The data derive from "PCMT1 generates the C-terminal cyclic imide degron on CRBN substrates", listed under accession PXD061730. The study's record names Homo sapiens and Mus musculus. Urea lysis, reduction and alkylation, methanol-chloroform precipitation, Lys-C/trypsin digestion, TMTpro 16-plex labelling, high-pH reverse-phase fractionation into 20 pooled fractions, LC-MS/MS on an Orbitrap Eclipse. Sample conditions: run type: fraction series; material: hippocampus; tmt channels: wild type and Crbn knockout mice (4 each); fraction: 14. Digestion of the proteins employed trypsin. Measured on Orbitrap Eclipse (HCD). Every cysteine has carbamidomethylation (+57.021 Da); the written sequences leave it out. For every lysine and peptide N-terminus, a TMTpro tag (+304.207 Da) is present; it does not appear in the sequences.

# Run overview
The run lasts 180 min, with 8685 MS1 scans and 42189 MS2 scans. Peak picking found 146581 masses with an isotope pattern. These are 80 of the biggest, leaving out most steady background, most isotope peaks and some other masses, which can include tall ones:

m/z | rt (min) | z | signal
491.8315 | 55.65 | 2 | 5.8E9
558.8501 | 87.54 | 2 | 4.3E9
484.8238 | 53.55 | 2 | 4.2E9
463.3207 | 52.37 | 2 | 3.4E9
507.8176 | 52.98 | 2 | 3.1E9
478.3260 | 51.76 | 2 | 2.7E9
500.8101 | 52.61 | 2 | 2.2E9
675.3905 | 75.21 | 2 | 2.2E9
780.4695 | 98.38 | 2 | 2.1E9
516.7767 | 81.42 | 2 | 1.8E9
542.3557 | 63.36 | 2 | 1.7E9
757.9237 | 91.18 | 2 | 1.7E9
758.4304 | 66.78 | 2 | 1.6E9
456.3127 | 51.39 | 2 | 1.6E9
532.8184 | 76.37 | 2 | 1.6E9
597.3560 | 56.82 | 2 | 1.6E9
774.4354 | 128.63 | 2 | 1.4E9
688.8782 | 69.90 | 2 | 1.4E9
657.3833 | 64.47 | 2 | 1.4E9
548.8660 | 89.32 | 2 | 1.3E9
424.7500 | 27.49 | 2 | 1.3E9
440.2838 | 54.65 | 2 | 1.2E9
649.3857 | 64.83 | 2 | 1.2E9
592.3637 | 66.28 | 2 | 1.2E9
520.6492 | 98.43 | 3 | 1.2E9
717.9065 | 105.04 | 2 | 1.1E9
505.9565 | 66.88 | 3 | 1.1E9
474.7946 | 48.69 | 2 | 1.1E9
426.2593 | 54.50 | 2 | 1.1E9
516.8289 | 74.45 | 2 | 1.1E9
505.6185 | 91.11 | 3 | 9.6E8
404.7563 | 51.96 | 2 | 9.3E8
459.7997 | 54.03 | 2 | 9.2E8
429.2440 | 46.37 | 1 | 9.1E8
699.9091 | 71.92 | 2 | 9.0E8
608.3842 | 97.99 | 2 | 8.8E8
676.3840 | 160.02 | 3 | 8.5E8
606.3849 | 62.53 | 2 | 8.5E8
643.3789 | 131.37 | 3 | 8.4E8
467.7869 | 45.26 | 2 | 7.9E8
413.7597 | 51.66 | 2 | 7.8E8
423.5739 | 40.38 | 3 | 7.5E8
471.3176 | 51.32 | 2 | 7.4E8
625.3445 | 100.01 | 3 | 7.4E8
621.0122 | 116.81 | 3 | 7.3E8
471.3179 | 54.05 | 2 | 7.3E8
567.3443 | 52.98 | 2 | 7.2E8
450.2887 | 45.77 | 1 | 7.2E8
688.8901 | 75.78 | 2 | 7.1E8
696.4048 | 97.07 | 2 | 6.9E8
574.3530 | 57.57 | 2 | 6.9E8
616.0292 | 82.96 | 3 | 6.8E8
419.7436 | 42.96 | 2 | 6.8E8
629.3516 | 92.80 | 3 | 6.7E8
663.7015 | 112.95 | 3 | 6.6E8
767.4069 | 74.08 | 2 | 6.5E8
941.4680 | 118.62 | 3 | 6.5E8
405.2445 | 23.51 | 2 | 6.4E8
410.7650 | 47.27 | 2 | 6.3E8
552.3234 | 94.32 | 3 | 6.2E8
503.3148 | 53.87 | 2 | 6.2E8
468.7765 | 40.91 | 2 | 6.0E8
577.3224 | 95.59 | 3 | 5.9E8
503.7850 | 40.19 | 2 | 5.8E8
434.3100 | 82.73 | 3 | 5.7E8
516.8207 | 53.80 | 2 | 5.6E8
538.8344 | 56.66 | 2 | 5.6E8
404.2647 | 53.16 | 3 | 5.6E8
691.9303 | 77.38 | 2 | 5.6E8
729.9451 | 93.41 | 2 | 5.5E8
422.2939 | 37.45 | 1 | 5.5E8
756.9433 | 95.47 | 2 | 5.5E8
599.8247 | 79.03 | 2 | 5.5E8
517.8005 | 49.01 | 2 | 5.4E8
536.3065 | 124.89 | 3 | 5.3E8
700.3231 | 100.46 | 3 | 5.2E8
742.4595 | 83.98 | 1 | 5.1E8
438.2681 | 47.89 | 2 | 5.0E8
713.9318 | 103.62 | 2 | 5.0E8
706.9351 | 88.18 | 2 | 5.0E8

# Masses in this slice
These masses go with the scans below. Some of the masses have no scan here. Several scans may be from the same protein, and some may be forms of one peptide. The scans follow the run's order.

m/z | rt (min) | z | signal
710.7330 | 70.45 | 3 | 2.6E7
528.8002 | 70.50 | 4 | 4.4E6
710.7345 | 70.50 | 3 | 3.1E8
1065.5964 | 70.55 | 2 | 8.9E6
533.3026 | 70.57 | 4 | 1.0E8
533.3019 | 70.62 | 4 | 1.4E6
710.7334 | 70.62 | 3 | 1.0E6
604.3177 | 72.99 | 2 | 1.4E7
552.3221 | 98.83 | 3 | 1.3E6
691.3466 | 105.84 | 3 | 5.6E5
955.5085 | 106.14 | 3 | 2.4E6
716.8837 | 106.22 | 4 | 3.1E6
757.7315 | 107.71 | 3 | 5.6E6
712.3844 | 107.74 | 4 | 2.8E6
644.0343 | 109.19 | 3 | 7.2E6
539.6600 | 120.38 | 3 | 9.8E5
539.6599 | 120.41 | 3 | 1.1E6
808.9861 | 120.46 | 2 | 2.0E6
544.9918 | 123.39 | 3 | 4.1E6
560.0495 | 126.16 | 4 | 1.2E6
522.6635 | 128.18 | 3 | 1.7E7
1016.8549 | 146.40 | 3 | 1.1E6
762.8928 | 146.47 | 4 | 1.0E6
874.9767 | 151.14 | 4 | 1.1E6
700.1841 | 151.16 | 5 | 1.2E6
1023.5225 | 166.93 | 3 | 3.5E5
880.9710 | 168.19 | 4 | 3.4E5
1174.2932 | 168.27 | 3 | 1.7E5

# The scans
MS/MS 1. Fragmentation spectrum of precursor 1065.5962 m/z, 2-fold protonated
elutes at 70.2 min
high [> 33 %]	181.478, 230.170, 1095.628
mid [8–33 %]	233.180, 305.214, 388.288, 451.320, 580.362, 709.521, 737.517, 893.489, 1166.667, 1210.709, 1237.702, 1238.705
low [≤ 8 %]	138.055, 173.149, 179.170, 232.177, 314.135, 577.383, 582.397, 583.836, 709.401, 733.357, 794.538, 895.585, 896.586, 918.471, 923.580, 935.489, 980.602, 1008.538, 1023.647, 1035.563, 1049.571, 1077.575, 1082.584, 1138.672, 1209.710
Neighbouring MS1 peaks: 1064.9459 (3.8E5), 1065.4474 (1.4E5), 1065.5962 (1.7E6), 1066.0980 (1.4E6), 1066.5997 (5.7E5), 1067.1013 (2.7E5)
Call: KGEGDAAPSEEK [0.99]
Source protein: Neuromodulin (Gap43, P06837)
Assigned peaks:
y1: 451.32
y2: 580.36
y3: 709.40
y5: 893.49
y7: 1035.56
b1: 737.52
b2: 794.54
b3: 923.58
b4: 980.60
b5: 1095.63
b6: 1166.67
b6²⁺: 583.84
b7: 1237.70
a1: 709.52
a3: 895.59
a6: 1138.67
a7: 1209.71
int(PSE): 314.14
whole tag: 305.21
a3 isotope: 896.59
b7 isotope: 1238.71

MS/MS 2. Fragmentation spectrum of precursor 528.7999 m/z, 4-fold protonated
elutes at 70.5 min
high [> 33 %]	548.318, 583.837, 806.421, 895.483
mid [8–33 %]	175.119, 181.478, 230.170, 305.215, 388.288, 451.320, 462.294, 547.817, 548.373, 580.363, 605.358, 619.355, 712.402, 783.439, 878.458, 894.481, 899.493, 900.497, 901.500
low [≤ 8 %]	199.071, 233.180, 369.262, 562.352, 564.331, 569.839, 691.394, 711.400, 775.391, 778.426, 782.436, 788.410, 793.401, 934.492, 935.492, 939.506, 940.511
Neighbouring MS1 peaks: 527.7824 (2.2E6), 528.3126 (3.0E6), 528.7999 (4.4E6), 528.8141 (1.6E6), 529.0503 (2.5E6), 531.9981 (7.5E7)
Relative to scan 1, this peptide measures about 18.01 Da lighter. Shared peaks include scan 1's b6²⁺, y1 and y2. Shifted by that mass: scan 1's y3 to 691.39.
Call: KGEGDAAPSE(-18.01)EK [0.60] or KGEGDAAPS(-18.01)EEK [0.25] or something else [0.15]
Source protein: Neuromodulin (Gap43, P06837)
Assigned peaks (top candidate):
y1: 451.32
y2: 580.36
y3: 691.39
y4: 778.43
b1²⁺: 369.26
b3²⁺: 462.29
b5²⁺: 548.32
b6²⁺: 583.84
b7²⁺: 619.36
b9²⁺: 711.40
y2-H2O: 562.35
whole tag: 305.22

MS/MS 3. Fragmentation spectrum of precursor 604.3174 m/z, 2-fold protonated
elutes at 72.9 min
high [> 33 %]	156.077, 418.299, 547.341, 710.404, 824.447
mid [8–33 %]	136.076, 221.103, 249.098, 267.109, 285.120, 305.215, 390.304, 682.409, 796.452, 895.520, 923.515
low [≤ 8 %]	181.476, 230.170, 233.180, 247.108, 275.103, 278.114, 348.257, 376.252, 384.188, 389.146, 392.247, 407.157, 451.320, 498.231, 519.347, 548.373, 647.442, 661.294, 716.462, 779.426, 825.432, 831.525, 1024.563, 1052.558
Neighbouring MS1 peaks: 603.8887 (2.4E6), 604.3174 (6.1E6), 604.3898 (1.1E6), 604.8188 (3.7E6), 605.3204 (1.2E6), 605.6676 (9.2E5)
Call: IEYNVEH [0.99]
Source protein: Syntaxin-1B (Stx1b, P61264) (or a close relative)
Assigned peaks:
y1: 156.08
y2: 285.12
y3: 384.19
y4: 498.23
y5: 661.29
b1: 418.30
b2: 547.34
b3: 710.40
b4: 824.45
b5: 923.52
b6: 1052.56
y2-H2O: 267.11
a1: 390.30
a2: 519.35
a3: 682.41
a4: 796.45
a5: 895.52
a6: 1024.56
int(YN): 278.11
int(EYN-H2O): 389.15
int(EYN): 407.16
immonium Y: 136.08
whole tag: 305.22

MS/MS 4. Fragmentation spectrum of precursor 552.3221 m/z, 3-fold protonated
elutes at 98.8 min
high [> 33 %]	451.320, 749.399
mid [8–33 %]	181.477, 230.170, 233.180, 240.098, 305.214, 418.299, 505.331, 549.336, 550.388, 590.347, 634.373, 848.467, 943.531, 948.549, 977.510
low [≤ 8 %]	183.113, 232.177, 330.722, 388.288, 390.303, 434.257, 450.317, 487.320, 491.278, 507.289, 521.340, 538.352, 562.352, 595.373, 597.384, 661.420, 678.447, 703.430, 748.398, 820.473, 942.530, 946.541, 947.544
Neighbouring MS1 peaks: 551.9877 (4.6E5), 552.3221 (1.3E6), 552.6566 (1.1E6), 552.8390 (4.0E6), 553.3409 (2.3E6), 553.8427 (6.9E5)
Call: LSEDVEQVK [0.99]
Source protein: Syntaxin-1B (Stx1b, P61264)
Assigned peaks:
y1: 451.32
y2: 550.39
y3: 678.45
b1: 418.30
b2: 505.33
b3: 634.37
b4: 749.40
b5: 848.47
b6: 977.51
y3-NH3: 661.42
b2-H2O: 487.32
a1: 390.30
a5: 820.47
whole tag: 305.21

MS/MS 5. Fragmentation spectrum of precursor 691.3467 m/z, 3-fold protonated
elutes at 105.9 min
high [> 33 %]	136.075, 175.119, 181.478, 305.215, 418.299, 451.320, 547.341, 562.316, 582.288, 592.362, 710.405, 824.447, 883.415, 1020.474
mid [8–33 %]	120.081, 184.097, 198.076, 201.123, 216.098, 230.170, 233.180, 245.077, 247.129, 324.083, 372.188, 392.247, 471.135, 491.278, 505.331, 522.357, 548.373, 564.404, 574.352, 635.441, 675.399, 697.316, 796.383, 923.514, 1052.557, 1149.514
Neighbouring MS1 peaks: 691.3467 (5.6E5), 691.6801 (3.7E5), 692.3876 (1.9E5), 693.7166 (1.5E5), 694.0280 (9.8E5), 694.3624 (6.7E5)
Call: no reliable match

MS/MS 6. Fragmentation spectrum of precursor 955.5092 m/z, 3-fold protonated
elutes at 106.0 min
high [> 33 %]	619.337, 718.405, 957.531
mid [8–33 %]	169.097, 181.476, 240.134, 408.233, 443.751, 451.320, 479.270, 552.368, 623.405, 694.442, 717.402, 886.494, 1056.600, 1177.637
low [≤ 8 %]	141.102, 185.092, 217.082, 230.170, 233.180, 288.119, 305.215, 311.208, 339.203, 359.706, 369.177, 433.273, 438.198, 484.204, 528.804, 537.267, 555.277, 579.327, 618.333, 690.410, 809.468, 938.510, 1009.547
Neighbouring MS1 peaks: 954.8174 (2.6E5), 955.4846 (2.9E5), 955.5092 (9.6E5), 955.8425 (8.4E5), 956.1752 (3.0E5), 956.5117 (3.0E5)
Call: QADVPAAVTDAAATTPAAEDAATK [0.99]
Source protein: Neuromodulin (Gap43, P06837)
Assigned peaks:
y1: 451.32
y2: 552.37
y3: 623.41
y4: 694.44
y5: 809.47
y6: 938.51
y7: 1009.55
y9: 1177.64
b1: 433.27
b3: 619.34
b4: 718.41
b6: 886.49
b7: 957.53
b8: 1056.60
a4: 690.41
int(PA-CO): 141.10
int(PA): 169.10
int(TD): 217.08
int(PAA): 240.13
int(TDA): 288.12
int(VPAA): 339.20
int(PAAE): 369.18
int(PAAED): 484.20
int(PAAVTD): 555.28
whole tag: 305.22

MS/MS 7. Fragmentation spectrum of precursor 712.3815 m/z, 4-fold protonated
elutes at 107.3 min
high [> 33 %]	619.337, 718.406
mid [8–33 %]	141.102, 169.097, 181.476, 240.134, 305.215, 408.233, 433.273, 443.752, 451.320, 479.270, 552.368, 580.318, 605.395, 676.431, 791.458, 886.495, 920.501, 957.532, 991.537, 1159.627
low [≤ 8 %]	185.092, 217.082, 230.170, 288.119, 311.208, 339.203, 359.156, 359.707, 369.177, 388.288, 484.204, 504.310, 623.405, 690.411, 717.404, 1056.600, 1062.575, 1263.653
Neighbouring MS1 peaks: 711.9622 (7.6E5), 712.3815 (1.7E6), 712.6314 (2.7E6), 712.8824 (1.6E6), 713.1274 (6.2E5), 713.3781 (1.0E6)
Call: no peptide assigned

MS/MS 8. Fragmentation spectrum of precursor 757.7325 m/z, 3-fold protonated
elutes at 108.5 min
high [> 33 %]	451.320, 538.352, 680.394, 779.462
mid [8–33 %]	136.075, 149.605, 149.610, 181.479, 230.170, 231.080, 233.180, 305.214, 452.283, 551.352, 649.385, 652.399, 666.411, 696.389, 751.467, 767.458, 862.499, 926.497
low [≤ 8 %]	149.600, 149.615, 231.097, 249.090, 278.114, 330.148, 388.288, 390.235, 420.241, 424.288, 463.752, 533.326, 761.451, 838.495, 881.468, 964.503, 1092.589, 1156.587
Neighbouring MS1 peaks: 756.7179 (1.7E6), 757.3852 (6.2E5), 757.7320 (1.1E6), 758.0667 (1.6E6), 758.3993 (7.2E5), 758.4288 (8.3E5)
Call: FVEVM(+15.99)TEYNATQSK [0.99]
Source protein: Syntaxin-1B (Stx1b, P61264)
Assigned peaks:
y1: 451.32
y2: 538.35
y3: 666.41
y4: 767.46
y5: 838.50
b1: 452.28
b2: 551.35
b3: 680.39
b4: 779.46
b5: 926.50
b7: 1156.59
y3-NH3: 649.39
b4-H2O: 761.45
b5-CH4SO: 862.50
b7-CH4SO: 1092.59
a1: 424.29
a3: 652.40
a4: 751.47
int(M(+15.99)T-H2O): 231.08
int(TE): 231.10
int(M(+15.99)T): 249.09
int(YN): 278.11
immonium Y: 136.08
whole tag: 305.21

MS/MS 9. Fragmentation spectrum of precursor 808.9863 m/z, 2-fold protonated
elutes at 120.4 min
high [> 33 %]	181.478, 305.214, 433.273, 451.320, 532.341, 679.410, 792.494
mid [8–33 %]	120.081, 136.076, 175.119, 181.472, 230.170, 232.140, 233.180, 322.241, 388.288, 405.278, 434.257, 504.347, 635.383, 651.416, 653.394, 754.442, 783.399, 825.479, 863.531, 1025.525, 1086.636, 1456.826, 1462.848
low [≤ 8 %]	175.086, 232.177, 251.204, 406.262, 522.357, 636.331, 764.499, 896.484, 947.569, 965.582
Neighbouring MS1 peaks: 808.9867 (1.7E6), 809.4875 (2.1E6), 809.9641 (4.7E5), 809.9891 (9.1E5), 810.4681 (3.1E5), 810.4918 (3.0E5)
Call: QVFLATW(+15.99)K [0.90]
Source protein: AP-2 complex subunit beta (Ap2b1, Q9DBG3)
Assigned peaks:
y1: 451.32
y2: 653.39
y3: 754.44
y4: 825.48
b1: 433.27
b2: 532.34
b3: 679.41
b4: 792.49
b5: 863.53
y2-H2O: 635.38
a1: 405.28
a2: 504.35
a3: 651.42
a4: 764.50
immonium F: 120.08
whole tag: 305.21

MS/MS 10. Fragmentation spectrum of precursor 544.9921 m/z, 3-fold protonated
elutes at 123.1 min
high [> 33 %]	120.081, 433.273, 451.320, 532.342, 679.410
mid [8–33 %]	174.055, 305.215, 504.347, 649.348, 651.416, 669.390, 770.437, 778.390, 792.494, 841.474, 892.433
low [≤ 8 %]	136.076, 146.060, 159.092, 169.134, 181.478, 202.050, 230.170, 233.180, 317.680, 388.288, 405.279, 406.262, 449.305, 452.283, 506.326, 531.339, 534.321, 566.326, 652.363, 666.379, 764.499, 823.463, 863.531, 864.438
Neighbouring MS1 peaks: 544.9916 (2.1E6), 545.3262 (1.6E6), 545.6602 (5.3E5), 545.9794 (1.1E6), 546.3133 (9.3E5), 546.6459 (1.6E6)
Compared with scan 9, the neutral mass is about 16.00 Da heavier. The peaks in common include scan 9's b1, b2, b3, b4, b5 and y1. Shifted by that mass: scan 9's y2 to 669.39, y3 to 770.44, y4 to 841.47.
Call: QVFLATW(+31.99)K [0.90]
Source protein: AP-2 complex subunit beta (Ap2b1, Q9DBG3)
Assigned peaks:
y1: 451.32
y2: 669.39
y3: 770.44
y4: 841.47
b1: 433.27
b2: 532.34
b3: 679.41
b4: 792.49
b5: 863.53
y2-NH3: 652.36
y4-H2O: 823.46
a1: 405.28
a2: 504.35
a3: 651.42
a4: 764.50
immonium F: 120.08
immonium W: 159.09
whole tag: 305.22

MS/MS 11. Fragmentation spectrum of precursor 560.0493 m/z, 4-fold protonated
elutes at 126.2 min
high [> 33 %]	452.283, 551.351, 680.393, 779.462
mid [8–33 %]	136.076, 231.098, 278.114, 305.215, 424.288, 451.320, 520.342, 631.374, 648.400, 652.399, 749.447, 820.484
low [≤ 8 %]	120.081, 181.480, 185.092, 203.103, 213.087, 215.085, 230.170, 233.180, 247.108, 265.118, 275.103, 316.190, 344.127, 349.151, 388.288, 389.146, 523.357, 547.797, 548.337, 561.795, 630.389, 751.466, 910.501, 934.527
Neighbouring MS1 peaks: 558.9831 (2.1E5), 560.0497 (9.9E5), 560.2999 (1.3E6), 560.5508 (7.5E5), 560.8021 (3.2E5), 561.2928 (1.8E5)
Against scan 8, this peptide measures about 34.01 Da lighter. Recurring here: that scan's b1, b2, b3, b4 and y1.
Call: FVEVMTEYNATQS(-18.01)K [0.90]
Source protein: Syntaxin-1B (Stx1b, P61264)
Assigned peaks:
y1: 451.32
y2: 520.34
y3: 648.40
y4: 749.45
y5: 820.48
y6: 934.53
b1: 452.28
b2: 551.35
b3: 680.39
b4: 779.46
b5: 910.50
y3-H2O: 630.39
y3-NH3: 631.37
y3-NH3²⁺: 316.19
a1: 424.29
a2: 523.36
a3: 652.40
a4: 751.47
int(TE-CO): 203.10
int(TE-H2O): 213.09
int(TE): 231.10
int(YN): 278.11
int(YNA): 349.15
immonium F: 120.08
immonium Y: 136.08
whole tag: 305.22

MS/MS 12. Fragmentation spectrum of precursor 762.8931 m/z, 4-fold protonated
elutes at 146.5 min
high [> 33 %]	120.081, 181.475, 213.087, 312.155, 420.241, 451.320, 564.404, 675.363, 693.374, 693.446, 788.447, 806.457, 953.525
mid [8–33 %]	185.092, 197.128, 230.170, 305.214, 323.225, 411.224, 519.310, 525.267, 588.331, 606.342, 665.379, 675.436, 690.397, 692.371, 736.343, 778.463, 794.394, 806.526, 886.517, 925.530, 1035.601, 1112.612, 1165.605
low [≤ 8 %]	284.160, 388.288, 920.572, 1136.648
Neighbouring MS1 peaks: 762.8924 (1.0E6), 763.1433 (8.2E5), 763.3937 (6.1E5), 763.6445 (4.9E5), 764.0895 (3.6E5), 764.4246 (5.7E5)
Call: DVSSLFPDVVNCM(+15.99)QTDNLELK [0.99]
Source protein: AP-2 complex subunit beta (Ap2b1, Q9DBG3)
Assigned peaks:
y1: 451.32
y2: 564.40
y3: 693.45
y4: 806.53
y5: 920.57
y6: 1035.60
y7: 1136.65
b1: 420.24
b2: 519.31
b3: 606.34
b4: 693.37
b5: 806.46
b6: 953.53
b8: 1165.61
y3-H2O: 675.44
b3-H2O: 588.33
b4-H2O: 675.36
b5-H2O: 788.45
a4: 665.38
a5: 778.46
a6: 925.53
int(PD-CO): 185.09
int(PD): 213.09
int(PDV): 312.16
int(PDVV): 411.22
int(PDVVN): 525.27
immonium F: 120.08
whole tag: 305.21

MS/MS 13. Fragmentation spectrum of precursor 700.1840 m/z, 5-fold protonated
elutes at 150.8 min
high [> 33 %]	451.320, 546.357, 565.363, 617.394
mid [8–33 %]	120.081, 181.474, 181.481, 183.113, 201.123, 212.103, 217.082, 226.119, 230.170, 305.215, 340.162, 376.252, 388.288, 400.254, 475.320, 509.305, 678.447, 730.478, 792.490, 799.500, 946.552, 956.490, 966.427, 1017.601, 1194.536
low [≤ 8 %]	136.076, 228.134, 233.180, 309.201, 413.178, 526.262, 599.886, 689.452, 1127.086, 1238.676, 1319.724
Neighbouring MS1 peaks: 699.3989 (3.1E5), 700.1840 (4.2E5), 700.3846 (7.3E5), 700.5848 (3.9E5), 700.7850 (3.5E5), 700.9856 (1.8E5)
Call: AVAALSEISESHPNSNLLDLNPQNINK [0.99]
Source protein: AP-2 complex subunit beta (Ap2b1, Q9DBG3)
Assigned peaks:
y1: 451.32
y2: 565.36
y3: 678.45
y4: 792.49
y6: 1017.60
y6²⁺: 509.31
b1: 376.25
b2: 475.32
b3: 546.36
b4: 617.39
b5: 730.48
b7: 946.55
b16²⁺: 956.49
b19²⁺: 1127.09
b6-H2O: 799.50
int(LS-H2O): 183.11
int(LS): 201.12
int(PN): 212.10
int(SE): 217.08
int(PQ): 226.12
int(NL): 228.13
int(NPQ): 340.16
int(PNSN): 413.18
int(PNSNL): 526.26
whole tag: 305.22

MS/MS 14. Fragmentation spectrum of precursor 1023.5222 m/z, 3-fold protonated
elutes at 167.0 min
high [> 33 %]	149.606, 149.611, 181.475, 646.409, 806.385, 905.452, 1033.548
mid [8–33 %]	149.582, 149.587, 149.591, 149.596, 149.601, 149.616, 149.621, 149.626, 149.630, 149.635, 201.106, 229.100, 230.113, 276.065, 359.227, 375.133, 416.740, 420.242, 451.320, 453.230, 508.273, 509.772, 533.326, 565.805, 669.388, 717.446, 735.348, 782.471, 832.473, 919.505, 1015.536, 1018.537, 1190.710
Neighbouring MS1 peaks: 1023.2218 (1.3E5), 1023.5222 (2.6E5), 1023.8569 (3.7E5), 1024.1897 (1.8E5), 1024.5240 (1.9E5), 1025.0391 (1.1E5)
Call: DLIADSNPMVVANAVAALSEISESHPN [0.90]
Source protein: AP-2 complex subunit beta (Ap2b1, Q9DBG3)
Assigned peaks:
y2: 230.11
b1: 420.24
b2: 533.33
b3: 646.41
b4: 717.45
b5: 832.47
b6: 919.51
b7: 1033.55
b7-H2O: 1015.54

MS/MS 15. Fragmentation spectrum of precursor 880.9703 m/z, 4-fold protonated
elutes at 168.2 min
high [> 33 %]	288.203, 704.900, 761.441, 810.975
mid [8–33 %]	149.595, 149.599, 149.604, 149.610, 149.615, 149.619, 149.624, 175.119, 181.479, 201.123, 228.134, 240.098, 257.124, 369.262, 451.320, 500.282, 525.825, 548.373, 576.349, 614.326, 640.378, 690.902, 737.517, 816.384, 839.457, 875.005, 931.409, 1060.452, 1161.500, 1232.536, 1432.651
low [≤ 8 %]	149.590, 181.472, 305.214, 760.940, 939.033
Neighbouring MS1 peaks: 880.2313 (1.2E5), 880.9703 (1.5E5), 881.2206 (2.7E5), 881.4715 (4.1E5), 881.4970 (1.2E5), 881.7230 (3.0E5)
Call: KPSETQELVQQVLSLATQ(+0.98)DSDNPDLR [0.99]
Source protein: AP-2 complex subunit beta (Ap2b1, Q9DBG3)
Assigned peaks:
y1: 175.12
y2: 288.20
y4: 500.28
y5: 614.33
y7: 816.38
y8: 931.41
y9: 1060.45
y10: 1161.50
y11: 1232.54
y13: 1432.65
b1: 737.52
b1²⁺: 369.26
b4²⁺: 525.83
b5²⁺: 576.35
b6²⁺: 640.38
b7²⁺: 704.90
b8²⁺: 761.44
b9²⁺: 810.98
b10²⁺: 875.01
b11²⁺: 939.03
int(LS): 201.12
int(VQ): 228.13
int(QQ): 257.12
whole tag: 305.21

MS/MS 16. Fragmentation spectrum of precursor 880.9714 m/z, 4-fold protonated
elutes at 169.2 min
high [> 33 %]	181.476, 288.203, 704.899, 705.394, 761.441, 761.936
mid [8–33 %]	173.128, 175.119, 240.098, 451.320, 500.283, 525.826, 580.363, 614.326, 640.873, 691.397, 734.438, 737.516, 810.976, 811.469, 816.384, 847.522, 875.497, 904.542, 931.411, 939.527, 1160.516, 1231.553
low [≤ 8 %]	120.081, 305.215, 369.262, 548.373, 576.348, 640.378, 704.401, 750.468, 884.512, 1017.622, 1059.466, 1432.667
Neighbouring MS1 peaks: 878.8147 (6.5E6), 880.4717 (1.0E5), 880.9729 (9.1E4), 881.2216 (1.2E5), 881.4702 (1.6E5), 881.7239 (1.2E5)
Call: KPSETQ(+0.98)ELVQQVLSLATQDSDNPDLR [0.50] or KPSETQELVQ(+0.98)QVLSLATQDSDNPDLR [0.45]
Source protein: AP-2 complex subunit beta (Ap2b1, Q9DBG3)
Assigned peaks (top candidate):
y1: 175.12
y2: 288.20
y4: 500.28
y5: 614.33
y7: 816.38
y8: 931.41
y9: 1059.47
y10: 1160.52
y11: 1231.55
b1: 737.52
b1²⁺: 369.26
b4²⁺: 525.83
b5²⁺: 576.35
b6²⁺: 640.87
b7²⁺: 705.39
b8²⁺: 761.94
b9²⁺: 811.47
b10²⁺: 875.50
b11²⁺: 939.53
whole tag: 305.22

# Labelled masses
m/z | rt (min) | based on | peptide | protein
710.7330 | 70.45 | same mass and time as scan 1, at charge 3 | KGEGDAAPSEEK | Gap43
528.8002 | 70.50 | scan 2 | KGEGDAAPSE(-18.01)EK (site uncertain) | Gap43
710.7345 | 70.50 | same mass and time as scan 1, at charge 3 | KGEGDAAPSEEK | Gap43
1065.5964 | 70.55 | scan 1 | KGEGDAAPSEEK | Gap43
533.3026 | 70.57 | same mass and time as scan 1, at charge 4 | KGEGDAAPSEEK | Gap43
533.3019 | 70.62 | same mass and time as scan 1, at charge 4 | KGEGDAAPSEEK | Gap43
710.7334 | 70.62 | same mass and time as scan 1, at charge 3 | KGEGDAAPSEEK | Gap43
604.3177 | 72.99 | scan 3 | IEYNVEH | Stx1b (or a close relative)
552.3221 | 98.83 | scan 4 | LSEDVEQVK | Stx1b
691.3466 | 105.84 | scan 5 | unassigned | -
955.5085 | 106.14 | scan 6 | QADVPAAVTDAAATTPAAEDAATK | Gap43
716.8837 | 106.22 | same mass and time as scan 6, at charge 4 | QADVPAAVTDAAATTPAAEDAATK | Gap43
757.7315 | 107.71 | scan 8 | FVEVM(+15.99)TEYNATQSK | Stx1b
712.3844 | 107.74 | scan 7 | unassigned | -
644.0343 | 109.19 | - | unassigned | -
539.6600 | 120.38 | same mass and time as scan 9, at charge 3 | QVFLATW(+15.99)K | Ap2b1
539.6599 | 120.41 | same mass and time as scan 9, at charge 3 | QVFLATW(+15.99)K | Ap2b1
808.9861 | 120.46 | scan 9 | QVFLATW(+15.99)K | Ap2b1
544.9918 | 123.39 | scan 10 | QVFLATW(+31.99)K | Ap2b1
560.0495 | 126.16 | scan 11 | FVEVMTEYNATQS(-18.01)K | Stx1b
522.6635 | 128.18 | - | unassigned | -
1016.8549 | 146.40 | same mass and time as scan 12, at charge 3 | DVSSLFPDVVNCM(+15.99)QTDNLELK | Ap2b1
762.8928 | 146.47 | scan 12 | DVSSLFPDVVNCM(+15.99)QTDNLELK | Ap2b1
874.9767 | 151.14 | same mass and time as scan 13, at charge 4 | AVAALSEISESHPNSNLLDLNPQNINK | Ap2b1
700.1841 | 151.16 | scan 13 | AVAALSEISESHPNSNLLDLNPQNINK | Ap2b1
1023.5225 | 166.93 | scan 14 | DLIADSNPMVVANAVAALSEISESHPN | Ap2b1
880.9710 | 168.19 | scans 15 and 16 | KPSETQELVQQVLSLATQ(+0.98)DSDNPDLR | Ap2b1
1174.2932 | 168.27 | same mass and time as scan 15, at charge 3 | KPSETQELVQQVLSLATQ(+0.98)DSDNPDLR | Ap2b1

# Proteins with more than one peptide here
- Scans 1, 2 and 6: 2 peptides of Neuromodulin (Gap43, P06837). These scans cover residues 114-125 and 158-181 of its 227 residues.
- Scans 3, 4, 8 and 11: 3 peptides of Syntaxin-1B (Stx1b, P61264). These scans cover residues 46-54, 126-139 and 232-238 of its 288 residues. 1 of the peptides could also come from a close relative.
- Scans 9, 10, 12, 13, 14, 15 and 16: 5 peptides of AP-2 complex subunit beta (Ap2b1, Q9DBG3). These scans cover residues 46-66, 167-206, 495-520 and 835-842 of its 937 residues.